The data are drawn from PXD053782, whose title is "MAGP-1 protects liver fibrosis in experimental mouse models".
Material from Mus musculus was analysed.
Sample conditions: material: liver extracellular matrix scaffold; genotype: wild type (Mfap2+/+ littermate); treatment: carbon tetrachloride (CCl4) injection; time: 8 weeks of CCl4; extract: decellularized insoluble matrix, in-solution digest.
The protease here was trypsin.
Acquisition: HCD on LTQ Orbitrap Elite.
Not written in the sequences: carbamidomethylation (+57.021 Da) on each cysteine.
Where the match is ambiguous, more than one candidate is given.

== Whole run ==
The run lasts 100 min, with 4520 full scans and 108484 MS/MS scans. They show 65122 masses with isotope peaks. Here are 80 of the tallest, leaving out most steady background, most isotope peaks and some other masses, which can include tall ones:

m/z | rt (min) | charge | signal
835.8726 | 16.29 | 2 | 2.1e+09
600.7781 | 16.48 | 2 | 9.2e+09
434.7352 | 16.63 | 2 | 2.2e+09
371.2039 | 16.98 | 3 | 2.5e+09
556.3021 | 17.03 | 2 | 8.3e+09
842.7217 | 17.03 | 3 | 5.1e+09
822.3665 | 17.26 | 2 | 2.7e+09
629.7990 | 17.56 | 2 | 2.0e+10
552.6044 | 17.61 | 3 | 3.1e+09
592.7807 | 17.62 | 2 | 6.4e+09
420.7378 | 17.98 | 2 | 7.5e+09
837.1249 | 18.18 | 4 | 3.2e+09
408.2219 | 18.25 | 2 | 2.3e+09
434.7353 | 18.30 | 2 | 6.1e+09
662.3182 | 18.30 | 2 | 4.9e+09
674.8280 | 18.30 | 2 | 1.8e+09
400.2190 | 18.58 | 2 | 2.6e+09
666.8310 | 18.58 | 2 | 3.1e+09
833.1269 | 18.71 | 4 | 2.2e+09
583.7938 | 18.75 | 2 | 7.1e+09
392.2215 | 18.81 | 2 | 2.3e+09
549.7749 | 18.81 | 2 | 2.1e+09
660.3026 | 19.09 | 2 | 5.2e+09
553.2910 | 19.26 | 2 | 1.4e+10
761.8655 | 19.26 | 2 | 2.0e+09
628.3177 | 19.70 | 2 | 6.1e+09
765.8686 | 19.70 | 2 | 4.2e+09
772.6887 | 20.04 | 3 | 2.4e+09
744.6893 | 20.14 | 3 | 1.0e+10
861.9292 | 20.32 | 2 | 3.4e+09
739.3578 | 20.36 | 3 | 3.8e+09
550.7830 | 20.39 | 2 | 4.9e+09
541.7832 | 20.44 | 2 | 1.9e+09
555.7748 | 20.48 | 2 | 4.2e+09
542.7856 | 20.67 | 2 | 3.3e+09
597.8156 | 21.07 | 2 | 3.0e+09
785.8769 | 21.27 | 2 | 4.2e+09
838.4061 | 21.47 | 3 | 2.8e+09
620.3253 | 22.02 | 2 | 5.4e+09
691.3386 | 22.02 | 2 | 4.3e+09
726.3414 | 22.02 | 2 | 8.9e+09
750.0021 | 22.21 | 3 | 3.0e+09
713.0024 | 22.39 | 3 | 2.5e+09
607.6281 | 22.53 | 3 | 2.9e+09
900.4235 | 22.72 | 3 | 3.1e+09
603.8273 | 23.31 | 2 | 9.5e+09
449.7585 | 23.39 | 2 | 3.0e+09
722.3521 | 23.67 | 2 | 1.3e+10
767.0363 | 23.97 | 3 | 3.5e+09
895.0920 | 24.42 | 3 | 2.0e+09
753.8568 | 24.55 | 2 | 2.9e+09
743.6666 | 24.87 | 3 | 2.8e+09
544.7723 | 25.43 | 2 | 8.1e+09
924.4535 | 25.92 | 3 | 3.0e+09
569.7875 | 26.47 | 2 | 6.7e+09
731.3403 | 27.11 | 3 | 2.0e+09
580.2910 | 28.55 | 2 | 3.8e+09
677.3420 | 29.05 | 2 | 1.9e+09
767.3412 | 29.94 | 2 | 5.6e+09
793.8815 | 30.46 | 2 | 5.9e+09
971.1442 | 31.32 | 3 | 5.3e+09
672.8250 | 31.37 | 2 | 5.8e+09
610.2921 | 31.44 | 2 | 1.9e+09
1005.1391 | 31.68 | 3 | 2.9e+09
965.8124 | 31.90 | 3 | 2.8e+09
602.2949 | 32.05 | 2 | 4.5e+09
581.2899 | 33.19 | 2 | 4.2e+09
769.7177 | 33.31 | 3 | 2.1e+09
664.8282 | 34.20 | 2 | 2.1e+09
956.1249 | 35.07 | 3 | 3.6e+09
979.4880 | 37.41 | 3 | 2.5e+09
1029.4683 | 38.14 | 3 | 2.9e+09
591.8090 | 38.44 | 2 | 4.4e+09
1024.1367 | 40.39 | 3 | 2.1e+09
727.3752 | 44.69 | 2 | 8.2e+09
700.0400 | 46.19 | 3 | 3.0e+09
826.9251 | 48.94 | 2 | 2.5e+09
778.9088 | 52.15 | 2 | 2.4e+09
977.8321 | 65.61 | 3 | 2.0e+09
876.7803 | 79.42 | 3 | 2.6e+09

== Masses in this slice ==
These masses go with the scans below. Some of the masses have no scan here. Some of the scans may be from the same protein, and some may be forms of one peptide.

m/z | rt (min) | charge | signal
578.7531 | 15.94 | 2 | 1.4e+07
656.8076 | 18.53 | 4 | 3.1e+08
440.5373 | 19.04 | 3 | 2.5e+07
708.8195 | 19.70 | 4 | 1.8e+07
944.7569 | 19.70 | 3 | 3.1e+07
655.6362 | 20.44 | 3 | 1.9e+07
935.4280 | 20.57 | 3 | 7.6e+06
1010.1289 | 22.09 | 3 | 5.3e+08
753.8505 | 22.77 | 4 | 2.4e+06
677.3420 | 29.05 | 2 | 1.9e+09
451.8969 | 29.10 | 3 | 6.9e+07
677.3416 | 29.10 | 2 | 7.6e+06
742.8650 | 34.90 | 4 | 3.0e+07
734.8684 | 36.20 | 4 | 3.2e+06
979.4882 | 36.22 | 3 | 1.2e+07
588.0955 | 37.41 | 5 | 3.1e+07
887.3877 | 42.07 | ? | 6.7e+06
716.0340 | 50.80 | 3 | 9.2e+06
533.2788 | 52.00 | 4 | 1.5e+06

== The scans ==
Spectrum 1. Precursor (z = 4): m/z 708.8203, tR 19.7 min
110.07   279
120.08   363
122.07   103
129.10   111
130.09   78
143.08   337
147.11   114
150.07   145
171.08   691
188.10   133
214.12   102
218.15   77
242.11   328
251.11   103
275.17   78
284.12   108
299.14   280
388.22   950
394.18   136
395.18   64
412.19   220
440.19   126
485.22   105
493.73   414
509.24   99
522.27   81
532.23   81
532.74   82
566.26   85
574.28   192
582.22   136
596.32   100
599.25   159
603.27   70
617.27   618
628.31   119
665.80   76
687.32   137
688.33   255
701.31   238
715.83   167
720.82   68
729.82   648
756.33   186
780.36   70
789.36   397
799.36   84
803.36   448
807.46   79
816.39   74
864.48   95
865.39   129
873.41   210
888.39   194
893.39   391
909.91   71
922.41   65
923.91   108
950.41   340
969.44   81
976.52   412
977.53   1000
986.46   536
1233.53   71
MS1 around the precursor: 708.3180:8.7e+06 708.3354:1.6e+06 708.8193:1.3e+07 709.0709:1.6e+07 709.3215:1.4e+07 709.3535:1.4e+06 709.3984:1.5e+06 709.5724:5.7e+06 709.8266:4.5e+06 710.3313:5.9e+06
Leading candidate: GGP[+15.9949]GERGEHGP[+15.9949]P[+15.9949]GPAGFP[+15.9949]GAP[+15.9949]GQNGEP[+15.9949]GAK (65%)
Matched peaks: immonium H at 110.07 | immonium F at 120.08 | y1-H2O at 129.10 | y1-NH3 at 130.09 | GP[+15.9949]-CO internal at 143.08 | y1 at 147.11 | GP[+15.9949] internal at 171.08 | y2 at 218.15 | P[+15.9949]GA internal at 242.11 | y3 at 275.17 | GP[+15.9949]P[+15.9949] internal at 284.12 | P[+15.9949]GQ internal at 299.14 | y4 at 388.22 | y10-NH3^2 at 485.22 | y10^2 at 493.73 | P[+15.9949]P[+15.9949]GPAG internal at 509.24 | b11^2 at 532.23 | b11^2 13C at 532.74 | y6 at 574.28 | P[+15.9949]GQNGE internal at 599.25 | b13^2 at 617.27 | b14^2 at 665.80 | y7 at 688.33 | b15^2 at 701.31 | b16-H2O^2 at 720.82 | b16^2 at 729.82 | b8 at 756.33 | y8-NH3 at 799.36 | b17^2 at 803.36 | y8 at 816.39 | a9 at 865.39 | y9 at 873.41 | b19^2 at 888.39 | b9 at 893.39 | a10 at 922.41 | b20^2 at 923.91 | b10 at 950.41 | y10-NH3 at 969.44 | y10 at 986.46 | b13 at 1233.53

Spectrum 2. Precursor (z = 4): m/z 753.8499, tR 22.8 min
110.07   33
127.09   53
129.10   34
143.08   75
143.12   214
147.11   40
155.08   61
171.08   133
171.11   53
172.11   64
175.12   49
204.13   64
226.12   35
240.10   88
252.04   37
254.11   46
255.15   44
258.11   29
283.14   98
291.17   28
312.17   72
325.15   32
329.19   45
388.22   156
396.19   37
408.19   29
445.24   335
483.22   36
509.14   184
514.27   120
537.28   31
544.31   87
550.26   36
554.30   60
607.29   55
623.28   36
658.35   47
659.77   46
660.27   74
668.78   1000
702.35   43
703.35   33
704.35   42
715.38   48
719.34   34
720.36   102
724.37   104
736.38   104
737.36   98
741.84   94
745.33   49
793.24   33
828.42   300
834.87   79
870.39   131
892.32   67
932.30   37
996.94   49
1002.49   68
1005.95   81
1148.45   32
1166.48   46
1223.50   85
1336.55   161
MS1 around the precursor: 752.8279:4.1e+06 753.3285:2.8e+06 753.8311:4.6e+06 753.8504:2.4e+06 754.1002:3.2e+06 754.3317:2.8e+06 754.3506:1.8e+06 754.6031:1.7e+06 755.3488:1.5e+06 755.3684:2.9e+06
Leading candidate: GPP[+15.9949]GPQGLPGQP[+15.9949]GTAGEP[+15.9949]GRDGNPGSDGQPGR (25%); alternatively GPP[+15.9949]GPQGLPGQP[+15.9949]GTAGEPGRDGNP[+15.9949]GSDGQPGR (10%)
The doubt is over which residue is modified.
Matched peaks for the leading candidate: a2 at 127.09 | b2 at 155.08 | y1 at 175.12 | AGE-H2O internal at 240.10 | AGE internal at 258.11 | GPQ internal at 283.14 | y3-NH3 at 312.17 | b4 at 325.15 | y3 at 329.19 | P[+15.9949]GPQ internal at 396.19 | y5 at 514.27 | b6 at 550.26 | b7 at 607.29 | b8-H2O at 702.35 | b8-NH3 at 703.35 | b8 at 720.36 | y15^2 at 741.84 | y17^2 at 834.87 | y9 at 870.39 | y21-H2O^2 at 996.94 | b11 at 1002.49 | y21^2 at 1005.95

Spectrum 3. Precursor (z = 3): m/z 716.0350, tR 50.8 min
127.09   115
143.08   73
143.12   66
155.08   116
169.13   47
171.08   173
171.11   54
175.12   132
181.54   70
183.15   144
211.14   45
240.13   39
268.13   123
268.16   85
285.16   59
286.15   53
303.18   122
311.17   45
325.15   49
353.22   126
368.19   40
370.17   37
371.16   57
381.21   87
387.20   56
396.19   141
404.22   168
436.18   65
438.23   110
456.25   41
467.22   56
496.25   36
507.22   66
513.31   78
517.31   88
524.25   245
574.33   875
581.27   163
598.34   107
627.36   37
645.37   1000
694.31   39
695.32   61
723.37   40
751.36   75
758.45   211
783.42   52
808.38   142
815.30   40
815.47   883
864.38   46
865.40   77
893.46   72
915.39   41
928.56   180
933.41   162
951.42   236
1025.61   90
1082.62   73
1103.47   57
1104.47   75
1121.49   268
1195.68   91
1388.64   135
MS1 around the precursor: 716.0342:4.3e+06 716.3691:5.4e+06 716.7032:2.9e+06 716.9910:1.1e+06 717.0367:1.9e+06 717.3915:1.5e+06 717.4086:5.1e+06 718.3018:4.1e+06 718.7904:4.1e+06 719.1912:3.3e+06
Leading candidate: GPP[+15.9949]GAQGP[+15.9949]P[+15.9949]GSP[+15.9949]GPLGIAGLTGAR (70%); alternatively GP[+15.9949]PGAQGP[+15.9949]P[+15.9949]GSP[+15.9949]GPLGIAGLTGAR (5%)
The doubt is over which residue is modified.
Matched peaks for the leading candidate: a2 at 127.09 | P[+15.9949]G-CO internal at 143.08 | LG-CO internal at 143.12 | b2 at 155.08 | P[+15.9949]G internal at 171.08 | LG internal at 171.11 | y1 at 175.12 | PL-CO internal at 183.15 | PL internal at 211.14 | a3 at 240.13 | b3 at 268.13 | GPL internal at 268.16 | y3-NH3 at 286.15 | y3 at 303.18 | b4 at 325.15 | a5 at 368.19 | P[+15.9949]GAQ internal at 370.17 | P[+15.9949]P[+15.9949]GS internal at 371.16 | P[+15.9949]GPL internal at 381.21 | y4-NH3 at 387.20 | b5 at 396.19 | y4 at 404.22 | P[+15.9949]GPLG internal at 438.23 | PP[+15.9949]GAQ internal at 467.22 | a6 at 496.25 | b6-NH3 at 507.22 | y11^2 at 513.31 | y5 at 517.31 | b6 at 524.25 | y6 at 574.33 | b7 at 581.27 | y13^2 at 598.34 | y7-H2O at 627.36 | y7 at 645.37 | b8 at 694.31 | y8 at 758.45 | y17^2 at 783.42 | y9 at 815.47 | b10 at 864.38 | y10 at 928.56 | b11-H2O at 933.41 | b11 at 951.42 | y11 at 1025.61 | y12 at 1082.62 | b13-H2O at 1103.47 | b13-H2O 13C at 1104.47 | b13 at 1121.49 | y13 at 1195.68 | b16 at 1388.64

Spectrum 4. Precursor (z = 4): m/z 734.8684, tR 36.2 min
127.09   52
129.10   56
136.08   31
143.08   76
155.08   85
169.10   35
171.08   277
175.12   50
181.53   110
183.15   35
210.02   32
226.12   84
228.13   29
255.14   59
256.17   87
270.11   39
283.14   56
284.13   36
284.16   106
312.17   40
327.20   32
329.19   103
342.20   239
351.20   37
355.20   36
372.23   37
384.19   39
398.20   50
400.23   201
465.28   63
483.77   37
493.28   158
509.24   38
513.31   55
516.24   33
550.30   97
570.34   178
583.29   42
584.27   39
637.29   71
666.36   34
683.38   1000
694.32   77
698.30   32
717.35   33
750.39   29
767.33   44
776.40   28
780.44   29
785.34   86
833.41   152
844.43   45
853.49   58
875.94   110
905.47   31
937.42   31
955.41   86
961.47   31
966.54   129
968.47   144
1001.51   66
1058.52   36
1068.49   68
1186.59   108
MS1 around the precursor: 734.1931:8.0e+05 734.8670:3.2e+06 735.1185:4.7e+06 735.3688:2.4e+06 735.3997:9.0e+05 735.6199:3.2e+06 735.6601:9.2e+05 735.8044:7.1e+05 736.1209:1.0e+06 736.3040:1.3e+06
Leading candidate: GPAGPIGP[+15.9949]P[+15.9949]GPAGQPGDKGEGGSP[+15.9949]GLP[+15.9949]GIAGPR (55%); alternatively GPAGPIGPP[+15.9949]GP[+15.9949]AGQPGDKGEGGSP[+15.9949]GLP[+15.9949]GIAGPR (15%)
The doubt is over which residue is modified.
Matched peaks for the leading candidate: a2 at 127.09 | GP[+15.9949]-CO internal at 143.08 | b2 at 155.08 | PA internal at 169.10 | GP[+15.9949] internal at 171.08 | y1 at 175.12 | b3 at 226.12 | y2-NH3 at 255.14 | PGD internal at 270.11 | b4 at 283.14 | GP[+15.9949]P[+15.9949] internal at 284.13 | IGP[+15.9949] internal at 284.16 | y3-NH3 at 312.17 | y3 at 329.19 | y7^2 at 342.20 | P[+15.9949]GIA internal at 355.20 | PGDK internal at 398.20 | y4 at 400.23 | a6 at 465.28 | y10^2 at 483.77 | b6 at 493.28 | P[+15.9949]P[+15.9949]GPAG internal at 509.24 | y5 at 513.31 | b7 at 550.30 | y6 at 570.34 | PGDKGE internal at 584.27 | y7-NH3 at 666.36 | y7 at 683.38 | b10 at 833.41 | y9 at 853.49 | y19^2 at 875.94 | y10 at 966.54 | b12 at 1001.51 | b13 at 1058.52 | b14 at 1186.59

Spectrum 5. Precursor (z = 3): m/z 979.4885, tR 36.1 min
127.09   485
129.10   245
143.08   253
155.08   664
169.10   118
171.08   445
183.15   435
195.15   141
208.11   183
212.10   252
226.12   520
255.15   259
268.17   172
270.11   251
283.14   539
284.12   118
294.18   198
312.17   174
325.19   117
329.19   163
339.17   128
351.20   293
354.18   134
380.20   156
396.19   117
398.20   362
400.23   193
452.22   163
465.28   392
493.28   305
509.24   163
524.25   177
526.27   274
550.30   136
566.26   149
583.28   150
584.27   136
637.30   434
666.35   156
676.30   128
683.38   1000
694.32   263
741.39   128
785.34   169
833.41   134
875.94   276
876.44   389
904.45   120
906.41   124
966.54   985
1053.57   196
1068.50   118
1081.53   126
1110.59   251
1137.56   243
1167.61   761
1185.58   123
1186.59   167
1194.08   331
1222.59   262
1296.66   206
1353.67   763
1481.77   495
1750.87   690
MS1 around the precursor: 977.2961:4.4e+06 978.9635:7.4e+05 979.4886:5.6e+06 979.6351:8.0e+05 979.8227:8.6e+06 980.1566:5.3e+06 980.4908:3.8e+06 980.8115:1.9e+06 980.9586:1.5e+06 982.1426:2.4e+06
Leading candidate: GPAGPIGP[+15.9949]P[+15.9949]GPAGQPGDKGEGGSP[+15.9949]GLP[+15.9949]GIAGPR (70%)
Matched peaks: a2 at 127.09 | GP[+15.9949]-CO internal at 143.08 | b2 at 155.08 | PA internal at 169.10 | GP[+15.9949] internal at 171.08 | b3-H2O at 208.11 | b3 at 226.12 | y2-NH3 at 255.15 | GPI internal at 268.17 | PGD internal at 270.11 | b4 at 283.14 | GP[+15.9949]P[+15.9949] internal at 284.12 | y3-NH3 at 312.17 | GPIG internal at 325.19 | y3 at 329.19 | P[+15.9949]GPA internal at 339.17 | PAGQ internal at 354.18 | b5 at 380.20 | P[+15.9949]GPAG internal at 396.19 | PGDK internal at 398.20 | y4 at 400.23 | P[+15.9949]P[+15.9949]GPA internal at 452.22 | a6 at 465.28 | b6 at 493.28 | P[+15.9949]P[+15.9949]GPAG internal at 509.24 | P[+15.9949]GPAGQ internal at 524.25 | b7 at 550.30 | PGDKGE internal at 584.27 | y7-NH3 at 666.35 | y7 at 683.38 | y16^2 at 741.39 | b10 at 833.41 | y19^2 at 875.94 | y19^2 13C at 876.44 | y30^3 at 904.45 | y10 at 966.54 | y11 at 1053.57 | y12 at 1110.59 | y25^2 at 1137.56 | y13 at 1167.61 | y26-NH3^2 at 1185.58 | b14 at 1186.59 | y26^2 at 1194.08 | y27^2 at 1222.59 | y14 at 1296.66 | y15 at 1353.67 | y16 at 1481.77 | y19 at 1750.87

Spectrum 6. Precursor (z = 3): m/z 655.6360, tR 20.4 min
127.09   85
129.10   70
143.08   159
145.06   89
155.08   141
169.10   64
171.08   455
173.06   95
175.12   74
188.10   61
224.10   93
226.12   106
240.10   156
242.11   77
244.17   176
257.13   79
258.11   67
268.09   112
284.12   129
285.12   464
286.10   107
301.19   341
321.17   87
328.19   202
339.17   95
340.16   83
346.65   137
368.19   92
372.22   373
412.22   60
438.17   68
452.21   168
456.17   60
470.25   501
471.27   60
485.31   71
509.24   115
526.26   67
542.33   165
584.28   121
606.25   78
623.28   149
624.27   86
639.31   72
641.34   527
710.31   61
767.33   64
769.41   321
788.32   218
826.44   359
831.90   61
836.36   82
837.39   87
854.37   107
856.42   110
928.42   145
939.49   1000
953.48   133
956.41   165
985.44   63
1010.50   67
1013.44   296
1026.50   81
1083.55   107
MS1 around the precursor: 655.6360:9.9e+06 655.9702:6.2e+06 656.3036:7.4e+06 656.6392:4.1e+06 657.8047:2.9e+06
Leading candidate: DGP[+15.9949]P[+15.9949]GPAGNSGSP[+15.9949]GNP[+15.9949]GIAGPK (75%)
Matched peaks: GP-CO internal at 127.09 | y1-H2O at 129.10 | GP[+15.9949]-CO internal at 143.08 | a2 at 145.06 | GP internal at 155.08 | PA internal at 169.10 | GP[+15.9949] internal at 171.08 | b2 at 173.06 | GPA internal at 226.12 | y2 at 244.17 | a3 at 258.11 | b3-H2O at 268.09 | GP[+15.9949]P[+15.9949] internal at 284.12 | P[+15.9949]GN internal at 285.12 | b3 at 286.10 | y3 at 301.19 | y7^2 at 328.19 | P[+15.9949]GPA internal at 339.17 | PAGN internal at 340.16 | y4 at 372.22 | P[+15.9949]GIAG internal at 412.22 | b5-H2O at 438.17 | P[+15.9949]P[+15.9949]GPA internal at 452.21 | b5 at 456.17 | y10^2 at 470.25 | y5 at 485.31 | P[+15.9949]P[+15.9949]GPAG internal at 509.24 | y6 at 542.33 | b7-H2O at 606.25 | y9 at 826.44 | y19-NH3^2 at 831.90 | y10 at 939.49 | y12 at 1083.55

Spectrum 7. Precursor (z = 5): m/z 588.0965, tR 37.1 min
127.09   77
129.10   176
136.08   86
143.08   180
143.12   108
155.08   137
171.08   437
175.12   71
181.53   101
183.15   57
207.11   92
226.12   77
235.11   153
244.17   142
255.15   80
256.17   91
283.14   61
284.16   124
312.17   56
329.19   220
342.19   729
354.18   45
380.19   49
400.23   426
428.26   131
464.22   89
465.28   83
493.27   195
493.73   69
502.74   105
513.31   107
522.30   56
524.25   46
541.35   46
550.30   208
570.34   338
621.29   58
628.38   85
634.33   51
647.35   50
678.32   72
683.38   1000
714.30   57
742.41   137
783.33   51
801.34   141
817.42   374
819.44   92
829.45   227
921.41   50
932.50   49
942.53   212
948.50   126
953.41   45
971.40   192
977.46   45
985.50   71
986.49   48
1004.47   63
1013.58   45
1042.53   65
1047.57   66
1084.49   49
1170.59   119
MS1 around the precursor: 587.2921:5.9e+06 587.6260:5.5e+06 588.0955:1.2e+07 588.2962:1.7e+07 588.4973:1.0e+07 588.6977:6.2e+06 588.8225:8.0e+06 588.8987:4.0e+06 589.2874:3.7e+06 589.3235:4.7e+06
Leading candidate: GPAGPIGPP[+15.9949]GPAGQP[+15.9949]GDKGEGGSP[+15.9949]GLP[+15.9949]GIAGPR (65%)
Matched peaks: a2 at 127.09 | P[+15.9949]G-CO internal at 143.08 | b2 at 155.08 | P[+15.9949]G internal at 171.08 | y1 at 175.12 | b3 at 226.12 | y2-NH3 at 255.15 | b4 at 283.14 | P[+15.9949]GL internal at 284.16 | y3-NH3 at 312.17 | y3 at 329.19 | y7^2 at 342.19 | PAGQ internal at 354.18 | b5 at 380.19 | y4 at 400.23 | a6 at 465.28 | b6 at 493.27 | y5 at 513.31 | a7 at 522.30 | P[+15.9949]GPAGQ internal at 524.25 | b7 at 550.30 | y6 at 570.34 | b8 at 647.35 | y7 at 683.38 | b10 at 817.42 | b12 at 985.50 | b13 at 1042.53 | b14 at 1170.59

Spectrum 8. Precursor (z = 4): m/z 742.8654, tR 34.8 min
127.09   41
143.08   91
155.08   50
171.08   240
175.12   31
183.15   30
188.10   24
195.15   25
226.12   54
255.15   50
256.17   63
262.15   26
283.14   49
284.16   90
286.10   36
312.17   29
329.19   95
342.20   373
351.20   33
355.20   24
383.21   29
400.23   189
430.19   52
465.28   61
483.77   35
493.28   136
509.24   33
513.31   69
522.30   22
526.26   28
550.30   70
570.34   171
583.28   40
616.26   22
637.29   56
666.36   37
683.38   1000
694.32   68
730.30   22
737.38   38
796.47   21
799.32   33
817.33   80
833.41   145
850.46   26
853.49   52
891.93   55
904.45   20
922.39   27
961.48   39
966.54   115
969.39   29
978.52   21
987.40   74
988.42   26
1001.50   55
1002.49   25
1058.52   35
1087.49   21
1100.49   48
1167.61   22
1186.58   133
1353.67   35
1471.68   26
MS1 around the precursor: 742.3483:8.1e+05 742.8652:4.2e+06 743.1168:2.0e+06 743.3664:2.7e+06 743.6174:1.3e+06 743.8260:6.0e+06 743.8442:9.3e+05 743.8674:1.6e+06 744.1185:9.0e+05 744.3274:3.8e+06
Leading candidate: unidentified

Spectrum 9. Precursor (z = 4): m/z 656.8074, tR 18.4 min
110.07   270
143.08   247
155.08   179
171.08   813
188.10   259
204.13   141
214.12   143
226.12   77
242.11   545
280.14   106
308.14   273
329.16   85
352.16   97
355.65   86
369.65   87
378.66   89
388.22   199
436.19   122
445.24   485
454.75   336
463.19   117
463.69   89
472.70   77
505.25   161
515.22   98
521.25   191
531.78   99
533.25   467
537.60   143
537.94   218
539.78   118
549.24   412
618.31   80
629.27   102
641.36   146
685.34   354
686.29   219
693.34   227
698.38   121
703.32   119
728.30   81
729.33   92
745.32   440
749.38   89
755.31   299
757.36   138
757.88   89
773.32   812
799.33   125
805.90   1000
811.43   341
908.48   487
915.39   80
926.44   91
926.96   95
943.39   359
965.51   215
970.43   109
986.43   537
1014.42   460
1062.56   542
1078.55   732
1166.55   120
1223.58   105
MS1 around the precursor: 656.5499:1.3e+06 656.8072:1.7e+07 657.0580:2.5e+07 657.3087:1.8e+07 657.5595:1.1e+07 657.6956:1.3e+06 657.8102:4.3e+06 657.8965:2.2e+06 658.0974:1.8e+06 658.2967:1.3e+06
Leading candidate: GDRGENGSP[+15.9949]GAP[+15.9949]GAP[+15.9949]GHPGPP[+15.9949]GPVGPSGK (35%); alternatively GDRGENGSP[+15.9949]GAP[+15.9949]GAPGHP[+15.9949]GPP[+15.9949]GPVGPSGK (20%); alternatively GDRGENGSP[+15.9949]GAPGAP[+15.9949]GHP[+15.9949]GPP[+15.9949]GPVGPSGK (15%)
The doubt is over which residue is modified.
Matched peaks for the leading candidate: immonium H at 110.07 | P[+15.9949]G-CO internal at 143.08 | PG internal at 155.08 | P[+15.9949]G internal at 171.08 | y2 at 204.13 | y5-H2O^2 at 214.12 | P[+15.9949]GA internal at 242.11 | P[+15.9949]GH internal at 308.14 | b3 at 329.16 | y4 at 388.22 | y5 at 445.24 | y10^2 at 454.75 | b10-H2O^2 at 463.19 | b10-NH3^2 at 463.69 | b5 at 515.22 | y12^2 at 531.78 | y18^3 at 537.60 | y18^3 13C at 537.94 | P[+15.9949]GAP[+15.9949]GH internal at 549.24 | b6 at 629.27 | y7 at 641.36 | y15^2 at 685.34 | b7 at 686.29 | y8 at 698.38 | a8 at 745.32 | y17^2 at 749.38 | b8-H2O at 755.31 | b8 at 773.32 | y18^2 at 805.90 | y9 at 811.43 | y10 at 908.48 | a10 at 915.39 | b10 at 943.39 | y11 at 965.51 | a11 at 986.43 | b11 at 1014.42 | y12 at 1062.56

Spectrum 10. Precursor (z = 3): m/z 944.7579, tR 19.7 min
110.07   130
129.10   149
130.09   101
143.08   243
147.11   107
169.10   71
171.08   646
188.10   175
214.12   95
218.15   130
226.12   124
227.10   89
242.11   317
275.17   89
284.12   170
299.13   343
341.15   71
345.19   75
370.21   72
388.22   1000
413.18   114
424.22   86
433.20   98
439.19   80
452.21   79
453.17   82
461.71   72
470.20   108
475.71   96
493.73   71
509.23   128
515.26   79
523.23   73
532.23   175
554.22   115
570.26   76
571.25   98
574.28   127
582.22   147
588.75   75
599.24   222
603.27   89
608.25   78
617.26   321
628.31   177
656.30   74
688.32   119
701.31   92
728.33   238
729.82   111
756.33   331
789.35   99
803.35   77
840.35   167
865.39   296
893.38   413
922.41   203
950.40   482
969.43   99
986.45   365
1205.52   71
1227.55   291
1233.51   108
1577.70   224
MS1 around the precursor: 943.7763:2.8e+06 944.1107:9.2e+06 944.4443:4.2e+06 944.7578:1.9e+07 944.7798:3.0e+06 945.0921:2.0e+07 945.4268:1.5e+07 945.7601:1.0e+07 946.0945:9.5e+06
Leading candidate: GGP[+15.9949]GERGEHGP[+15.9949]P[+15.9949]GPAGFP[+15.9949]GAP[+15.9949]GQNGEP[+15.9949]GAK (65%)
Matched peaks: immonium H at 110.07 | y1-H2O at 129.10 | y1-NH3 at 130.09 | GP[+15.9949]-CO internal at 143.08 | y1 at 147.11 | PA internal at 169.10 | GP[+15.9949] internal at 171.08 | y2 at 218.15 | GPA internal at 226.12 | P[+15.9949]P[+15.9949] internal at 227.10 | P[+15.9949]GA internal at 242.11 | y3 at 275.17 | GP[+15.9949]P[+15.9949] internal at 284.12 | P[+15.9949]GQ internal at 299.13 | GP[+15.9949]P[+15.9949]G internal at 341.15 | y4-H2O at 370.21 | y4 at 388.22 | P[+15.9949]GQN internal at 413.18 | P[+15.9949]P[+15.9949]GPA internal at 452.21 | P[+15.9949]GQNG internal at 470.20 | b10^2 at 475.71 | y10^2 at 493.73 | P[+15.9949]P[+15.9949]GPAG internal at 509.23 | b11-H2O^2 at 523.23 | b11^2 at 532.23 | b6 at 570.26 | y6 at 574.28 | b12^2 at 588.75 | P[+15.9949]GQNGE internal at 599.24 | b13-H2O^2 at 608.25 | b13^2 at 617.26 | y7 at 688.32 | b15^2 at 701.31 | a8 at 728.33 | b16^2 at 729.82 | b8 at 756.33 | b17^2 at 803.35 | a9 at 865.39 | b9 at 893.38 | a10 at 922.41 | b10 at 950.40 | y10-NH3 at 969.43 | y10 at 986.45 | a13 at 1205.52 | y13 at 1227.55 | b13 at 1233.51

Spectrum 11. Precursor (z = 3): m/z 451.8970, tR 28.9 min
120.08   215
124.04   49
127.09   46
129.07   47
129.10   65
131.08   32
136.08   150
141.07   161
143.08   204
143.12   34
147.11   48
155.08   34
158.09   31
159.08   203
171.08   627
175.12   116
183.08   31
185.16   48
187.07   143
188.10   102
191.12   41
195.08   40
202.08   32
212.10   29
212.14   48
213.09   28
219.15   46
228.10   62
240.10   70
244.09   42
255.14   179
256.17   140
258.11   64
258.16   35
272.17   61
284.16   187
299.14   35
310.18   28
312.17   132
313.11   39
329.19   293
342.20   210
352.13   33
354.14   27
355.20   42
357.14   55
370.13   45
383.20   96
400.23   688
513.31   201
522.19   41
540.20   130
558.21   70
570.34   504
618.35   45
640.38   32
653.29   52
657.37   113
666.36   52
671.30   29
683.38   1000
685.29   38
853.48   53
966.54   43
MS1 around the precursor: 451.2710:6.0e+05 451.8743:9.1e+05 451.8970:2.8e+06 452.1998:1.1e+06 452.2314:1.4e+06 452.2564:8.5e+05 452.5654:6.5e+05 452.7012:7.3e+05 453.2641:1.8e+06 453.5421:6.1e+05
Leading candidate: GEGGSP[+15.9949]GLP[+15.9949]GIAGPR (90%)
Matched peaks: GP-CO internal at 127.09 | AG internal at 129.07 | P[+15.9949]G-CO internal at 143.08 | GP internal at 155.08 | y1-NH3 at 158.09 | a2 at 159.08 | P[+15.9949]G internal at 171.08 | y1 at 175.12 | b2 at 187.07 | GGS internal at 202.08 | GSP[+15.9949]-H2O internal at 240.10 | b3 at 244.09 | y2-NH3 at 255.14 | GSP[+15.9949] internal at 258.11 | y2 at 272.17 | P[+15.9949]GL internal at 284.16 | y3-NH3 at 312.17 | y3 at 329.19 | y7^2 at 342.20 | P[+15.9949]GIA internal at 355.20 | b5-H2O at 370.13 | y4-NH3 at 383.20 | y4 at 400.23 | y5 at 513.31 | b7-H2O at 540.20 | b7 at 558.21 | y6 at 570.34 | b8-H2O at 653.29 | y7-NH3 at 666.36 | b8 at 671.30 | y7 at 683.38 | y9 at 853.48 | y10 at 966.54

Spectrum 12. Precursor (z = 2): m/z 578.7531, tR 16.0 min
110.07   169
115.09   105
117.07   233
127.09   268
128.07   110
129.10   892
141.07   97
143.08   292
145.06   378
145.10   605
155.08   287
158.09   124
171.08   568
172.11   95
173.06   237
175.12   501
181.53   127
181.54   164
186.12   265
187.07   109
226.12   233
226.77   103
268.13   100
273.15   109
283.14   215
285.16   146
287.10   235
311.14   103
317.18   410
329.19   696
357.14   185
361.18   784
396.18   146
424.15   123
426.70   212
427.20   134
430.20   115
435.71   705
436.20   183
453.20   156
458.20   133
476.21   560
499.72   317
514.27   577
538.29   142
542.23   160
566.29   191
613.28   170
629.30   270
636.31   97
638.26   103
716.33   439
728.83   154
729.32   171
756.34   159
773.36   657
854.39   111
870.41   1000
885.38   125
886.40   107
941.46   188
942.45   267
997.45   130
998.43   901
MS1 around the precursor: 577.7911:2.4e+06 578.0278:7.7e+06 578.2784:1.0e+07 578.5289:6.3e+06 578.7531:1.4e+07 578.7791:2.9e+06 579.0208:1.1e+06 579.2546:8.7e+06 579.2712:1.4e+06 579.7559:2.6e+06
Leading candidate: DGNPGSDGQPGR (99%)
Matched peaks: a2 at 145.06 | y1-NH3 at 158.09 | b2 at 173.06 | y1 at 175.12 | GQP internal at 283.14 | b3 at 287.10 | y3 at 329.19 | PGSD internal at 357.14 | b5-NH3 at 424.15 | y9-H2O^2 at 426.70 | y9-NH3^2 at 427.20 | y9^2 at 435.71 | y5 at 514.27 | y6 at 629.30 | y7 at 716.33 | y8-NH3 at 756.34 | y8 at 773.36 | y9 at 870.41

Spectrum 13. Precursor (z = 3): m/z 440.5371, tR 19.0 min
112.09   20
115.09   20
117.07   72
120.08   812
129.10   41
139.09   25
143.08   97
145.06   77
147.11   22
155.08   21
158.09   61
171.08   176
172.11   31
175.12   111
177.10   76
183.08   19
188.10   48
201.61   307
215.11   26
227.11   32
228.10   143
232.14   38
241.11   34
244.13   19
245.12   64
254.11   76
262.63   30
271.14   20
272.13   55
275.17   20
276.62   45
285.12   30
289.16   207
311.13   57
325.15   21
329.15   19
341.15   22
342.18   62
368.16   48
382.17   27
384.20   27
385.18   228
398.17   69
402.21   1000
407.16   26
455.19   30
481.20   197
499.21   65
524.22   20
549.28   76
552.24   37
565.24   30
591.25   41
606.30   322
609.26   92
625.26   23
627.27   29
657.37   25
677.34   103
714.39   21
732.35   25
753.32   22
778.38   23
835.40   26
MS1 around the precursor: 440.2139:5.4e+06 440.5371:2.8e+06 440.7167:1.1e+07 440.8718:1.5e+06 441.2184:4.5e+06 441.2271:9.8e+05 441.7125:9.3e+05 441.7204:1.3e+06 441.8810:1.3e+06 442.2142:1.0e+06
Leading candidate: GSP[+15.9949]GGP[+15.9949]GTAGFP[+15.9949]GGR (70%)
Matched peaks: immonium R-NH3 at 112.09 | a2 at 117.07 | immonium F at 120.08 | P[+15.9949]G-CO internal at 143.08 | b2 at 145.06 | y1-NH3 at 158.09 | P[+15.9949]G internal at 171.08 | y1 at 175.12 | y4^2 at 201.61 | y2-NH3 at 215.11 | P[+15.9949]GG internal at 228.10 | y2 at 232.14 | GGP[+15.9949]G internal at 285.12 | y3 at 289.16 | GP[+15.9949]GT internal at 329.15 | P[+15.9949]GGP[+15.9949] internal at 341.15 | y4-H2O at 384.20 | y4-NH3 at 385.18 | P[+15.9949]GGP[+15.9949]G internal at 398.17 | y4 at 402.21 | P[+15.9949]GGP[+15.9949]GT internal at 499.21 | y5 at 549.28 | y6 at 606.30 | b8-H2O at 625.26 | y7 at 677.34 | b10-H2O at 753.32 | y8 at 778.38 | y9 at 835.40

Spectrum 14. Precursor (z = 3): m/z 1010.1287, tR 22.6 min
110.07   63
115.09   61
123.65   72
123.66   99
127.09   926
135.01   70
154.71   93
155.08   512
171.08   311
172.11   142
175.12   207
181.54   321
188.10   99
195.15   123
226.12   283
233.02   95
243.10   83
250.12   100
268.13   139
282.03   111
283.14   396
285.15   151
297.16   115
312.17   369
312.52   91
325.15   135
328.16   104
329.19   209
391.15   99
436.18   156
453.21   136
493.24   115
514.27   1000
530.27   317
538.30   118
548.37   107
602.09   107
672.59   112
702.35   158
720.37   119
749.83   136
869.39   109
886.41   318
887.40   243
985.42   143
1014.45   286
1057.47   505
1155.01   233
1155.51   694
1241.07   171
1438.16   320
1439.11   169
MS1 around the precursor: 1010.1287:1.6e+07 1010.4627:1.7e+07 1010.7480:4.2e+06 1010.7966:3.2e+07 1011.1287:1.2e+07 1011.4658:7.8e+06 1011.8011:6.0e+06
Leading candidate: GPP[+15.9949]GPQGLP[+15.9949]GQPGTAGEP[+15.9949]GRDGNP[+15.9949]GSDGQPGR (15%); alternatively GPP[+15.9949]GPQGLPGQP[+15.9949]GTAGEP[+15.9949]GRDGNP[+15.9949]GSDGQPGR (15%)
The doubt is over which residue is modified.
Matched peaks for the leading candidate: a2 at 127.09 | b2 at 155.08 | P[+15.9949]G internal at 171.08 | y1 at 175.12 | PQ internal at 226.12 | b3-H2O at 250.12 | b3 at 268.13 | GPQ internal at 283.14 | a4 at 297.16 | y3-NH3 at 312.17 | b4 at 325.15 | y3 at 329.19 | P[+15.9949]GPQG internal at 453.21 | y5 at 514.27 | b8-H2O at 702.35 | b8 at 720.37 | y15^2 at 749.83 | y18-H2O^2 at 869.39 | y9 at 886.41 | y11 at 1057.47 | y24^2 at 1155.01

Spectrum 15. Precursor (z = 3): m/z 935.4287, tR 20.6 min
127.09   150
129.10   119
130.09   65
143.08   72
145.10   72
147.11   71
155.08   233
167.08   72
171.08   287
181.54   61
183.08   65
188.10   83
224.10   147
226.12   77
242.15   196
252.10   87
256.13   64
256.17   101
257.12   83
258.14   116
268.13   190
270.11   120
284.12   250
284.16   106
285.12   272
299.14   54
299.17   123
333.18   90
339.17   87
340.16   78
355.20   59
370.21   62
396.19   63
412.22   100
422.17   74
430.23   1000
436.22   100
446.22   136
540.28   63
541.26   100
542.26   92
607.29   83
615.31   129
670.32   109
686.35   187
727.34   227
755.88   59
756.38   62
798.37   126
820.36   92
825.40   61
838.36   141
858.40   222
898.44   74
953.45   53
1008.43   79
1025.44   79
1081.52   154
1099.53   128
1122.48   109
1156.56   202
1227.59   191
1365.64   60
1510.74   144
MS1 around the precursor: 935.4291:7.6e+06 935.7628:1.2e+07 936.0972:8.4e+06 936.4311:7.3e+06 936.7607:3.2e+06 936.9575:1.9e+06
Leading candidate: DGPP[+15.9949]GPAGNSGSP[+15.9949]GNP[+15.9949]GIAGP[+15.9949]KGDAGQPGEK (35%)
Matched peaks: GP-CO internal at 127.09 | y1-H2O at 129.10 | y1-NH3 at 130.09 | P[+15.9949]G-CO internal at 143.08 | y1 at 147.11 | GP internal at 155.08 | P[+15.9949]G internal at 171.08 | QP internal at 226.12 | P[+15.9949]K internal at 242.15 | b3-H2O at 252.10 | AGQ internal at 257.12 | y2-H2O at 258.14 | GPP[+15.9949] internal at 268.13 | b3 at 270.11 | PGE internal at 284.12 | P[+15.9949]GI internal at 284.16 | P[+15.9949]GN internal at 285.12 | GP[+15.9949]K internal at 299.17 | y3 at 333.18 | P[+15.9949]GPA internal at 339.17 | PAGN internal at 340.16 | P[+15.9949]GIA internal at 355.20 | AGP[+15.9949]K internal at 370.21 | P[+15.9949]GPAG internal at 396.19 | y4-H2O at 412.22 | b5-H2O at 422.17 | y4 at 430.23 | PP[+15.9949]GPA internal at 436.22 | y5-H2O at 540.28 | y5-NH3 at 541.26 | P[+15.9949]KGDAG internal at 542.26 | y6 at 615.31 | y7 at 686.35 | y16^2 at 755.88 | y16^2 13C at 756.38 | y9 at 858.40 | y11-H2O at 1081.52 | y11 at 1099.53 | y12 at 1156.56 | y13 at 1227.59 | y16 at 1510.74

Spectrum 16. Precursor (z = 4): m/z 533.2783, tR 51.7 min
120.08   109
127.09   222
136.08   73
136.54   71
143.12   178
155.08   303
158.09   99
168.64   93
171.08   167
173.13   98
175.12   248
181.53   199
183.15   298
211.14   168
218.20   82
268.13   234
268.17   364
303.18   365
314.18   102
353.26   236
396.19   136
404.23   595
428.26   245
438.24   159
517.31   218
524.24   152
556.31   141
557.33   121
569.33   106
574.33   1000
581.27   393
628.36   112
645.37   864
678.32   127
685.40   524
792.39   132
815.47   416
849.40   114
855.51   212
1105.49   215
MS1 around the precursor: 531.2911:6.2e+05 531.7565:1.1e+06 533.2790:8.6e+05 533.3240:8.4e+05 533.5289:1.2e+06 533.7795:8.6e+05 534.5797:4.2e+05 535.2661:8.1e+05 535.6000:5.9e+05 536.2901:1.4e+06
Leading candidate: GPP[+15.9949]GAQGPP[+15.9949]GSP[+15.9949]GPLGIAGLTGAR (55%)
Matched peaks: a2 at 127.09 | b2 at 155.08 | y1-NH3 at 158.09 | P[+15.9949]G internal at 171.08 | y1 at 175.12 | PL-CO internal at 183.15 | PL internal at 211.14 | b3 at 268.13 | GPL internal at 268.17 | y3 at 303.18 | y7-H2O^2 at 314.18 | b5 at 396.19 | y4 at 404.23 | P[+15.9949]GPLG internal at 438.24 | y5 at 517.31 | b6 at 524.24 | y6-H2O at 556.31 | y6 at 574.33 | b7 at 581.27 | y7 at 645.37 | b8 at 678.32 | y9 at 815.47 | b13 at 1105.49

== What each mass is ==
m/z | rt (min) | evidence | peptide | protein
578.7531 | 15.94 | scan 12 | DGNPGSDGQPGR | Col3a1
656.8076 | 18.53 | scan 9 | GDRGENGSP[+15.9949]GAP[+15.9949]GAP[+15.9949]GHPGPP[+15.9949]GPVGPSGK (only a guess) | Col3a1, if the peptide is right
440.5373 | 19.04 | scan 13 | GSP[+15.9949]GGP[+15.9949]GTAGFP[+15.9949]GGR (uncertain) | Col3a1, if the peptide is right
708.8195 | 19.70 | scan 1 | GGP[+15.9949]GERGEHGP[+15.9949]P[+15.9949]GPAGFP[+15.9949]GAP[+15.9949]GQNGEP[+15.9949]GAK (uncertain) | Col3a1, if the peptide is right
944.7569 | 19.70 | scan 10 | GGP[+15.9949]GERGEHGP[+15.9949]P[+15.9949]GPAGFP[+15.9949]GAP[+15.9949]GQNGEP[+15.9949]GAK (uncertain) | Col3a1, if the peptide is right
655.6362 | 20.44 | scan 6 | DGP[+15.9949]P[+15.9949]GPAGNSGSP[+15.9949]GNP[+15.9949]GIAGPK (uncertain) | Col3a1, if the peptide is right
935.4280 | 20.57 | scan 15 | DGPP[+15.9949]GPAGNSGSP[+15.9949]GNP[+15.9949]GIAGP[+15.9949]KGDAGQPGEK (only a guess) | Col3a1, if the peptide is right
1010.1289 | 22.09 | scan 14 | GPP[+15.9949]GPQGLP[+15.9949]GQPGTAGEP[+15.9949]GRDGNP[+15.9949]GSDGQPGR (only a guess) | Col3a1, if the peptide is right
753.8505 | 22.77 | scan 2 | GPP[+15.9949]GPQGLPGQP[+15.9949]GTAGEP[+15.9949]GRDGNPGSDGQPGR (only a guess) | Col3a1, if the peptide is right
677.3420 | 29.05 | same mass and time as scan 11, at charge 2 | GEGGSP[+15.9949]GLP[+15.9949]GIAGPR | Col3a1
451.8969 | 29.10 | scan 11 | GEGGSP[+15.9949]GLP[+15.9949]GIAGPR | Col3a1
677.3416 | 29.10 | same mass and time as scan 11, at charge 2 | GEGGSP[+15.9949]GLP[+15.9949]GIAGPR | Col3a1
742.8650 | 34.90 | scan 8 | unknown | -
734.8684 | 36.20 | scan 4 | GPAGPIGP[+15.9949]P[+15.9949]GPAGQPGDKGEGGSP[+15.9949]GLP[+15.9949]GIAGPR (uncertain) | Col3a1, if the peptide is right
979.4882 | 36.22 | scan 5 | GPAGPIGP[+15.9949]P[+15.9949]GPAGQPGDKGEGGSP[+15.9949]GLP[+15.9949]GIAGPR (uncertain) | Col3a1, if the peptide is right
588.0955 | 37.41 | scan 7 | GPAGPIGPP[+15.9949]GPAGQP[+15.9949]GDKGEGGSP[+15.9949]GLP[+15.9949]GIAGPR (uncertain) | Col3a1, if the peptide is right
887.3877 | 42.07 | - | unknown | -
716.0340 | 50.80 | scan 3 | GPP[+15.9949]GAQGP[+15.9949]P[+15.9949]GSP[+15.9949]GPLGIAGLTGAR (uncertain) | Col3a1, if the peptide is right
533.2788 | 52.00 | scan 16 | GPP[+15.9949]GAQGPP[+15.9949]GSP[+15.9949]GPLGIAGLTGAR (uncertain) | Col3a1, if the peptide is right

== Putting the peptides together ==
- Scans 11 and 12: 2 peptides of Collagen alpha-1(III) chain (Col3a1, P08121). These scans cover residues 779-793 and 1012-1023 of its 1464 residues. Scans 1, 2, 3, 4, 5, 6, 7, 9, 10, 13, 14, 15 and 16 may belong here too.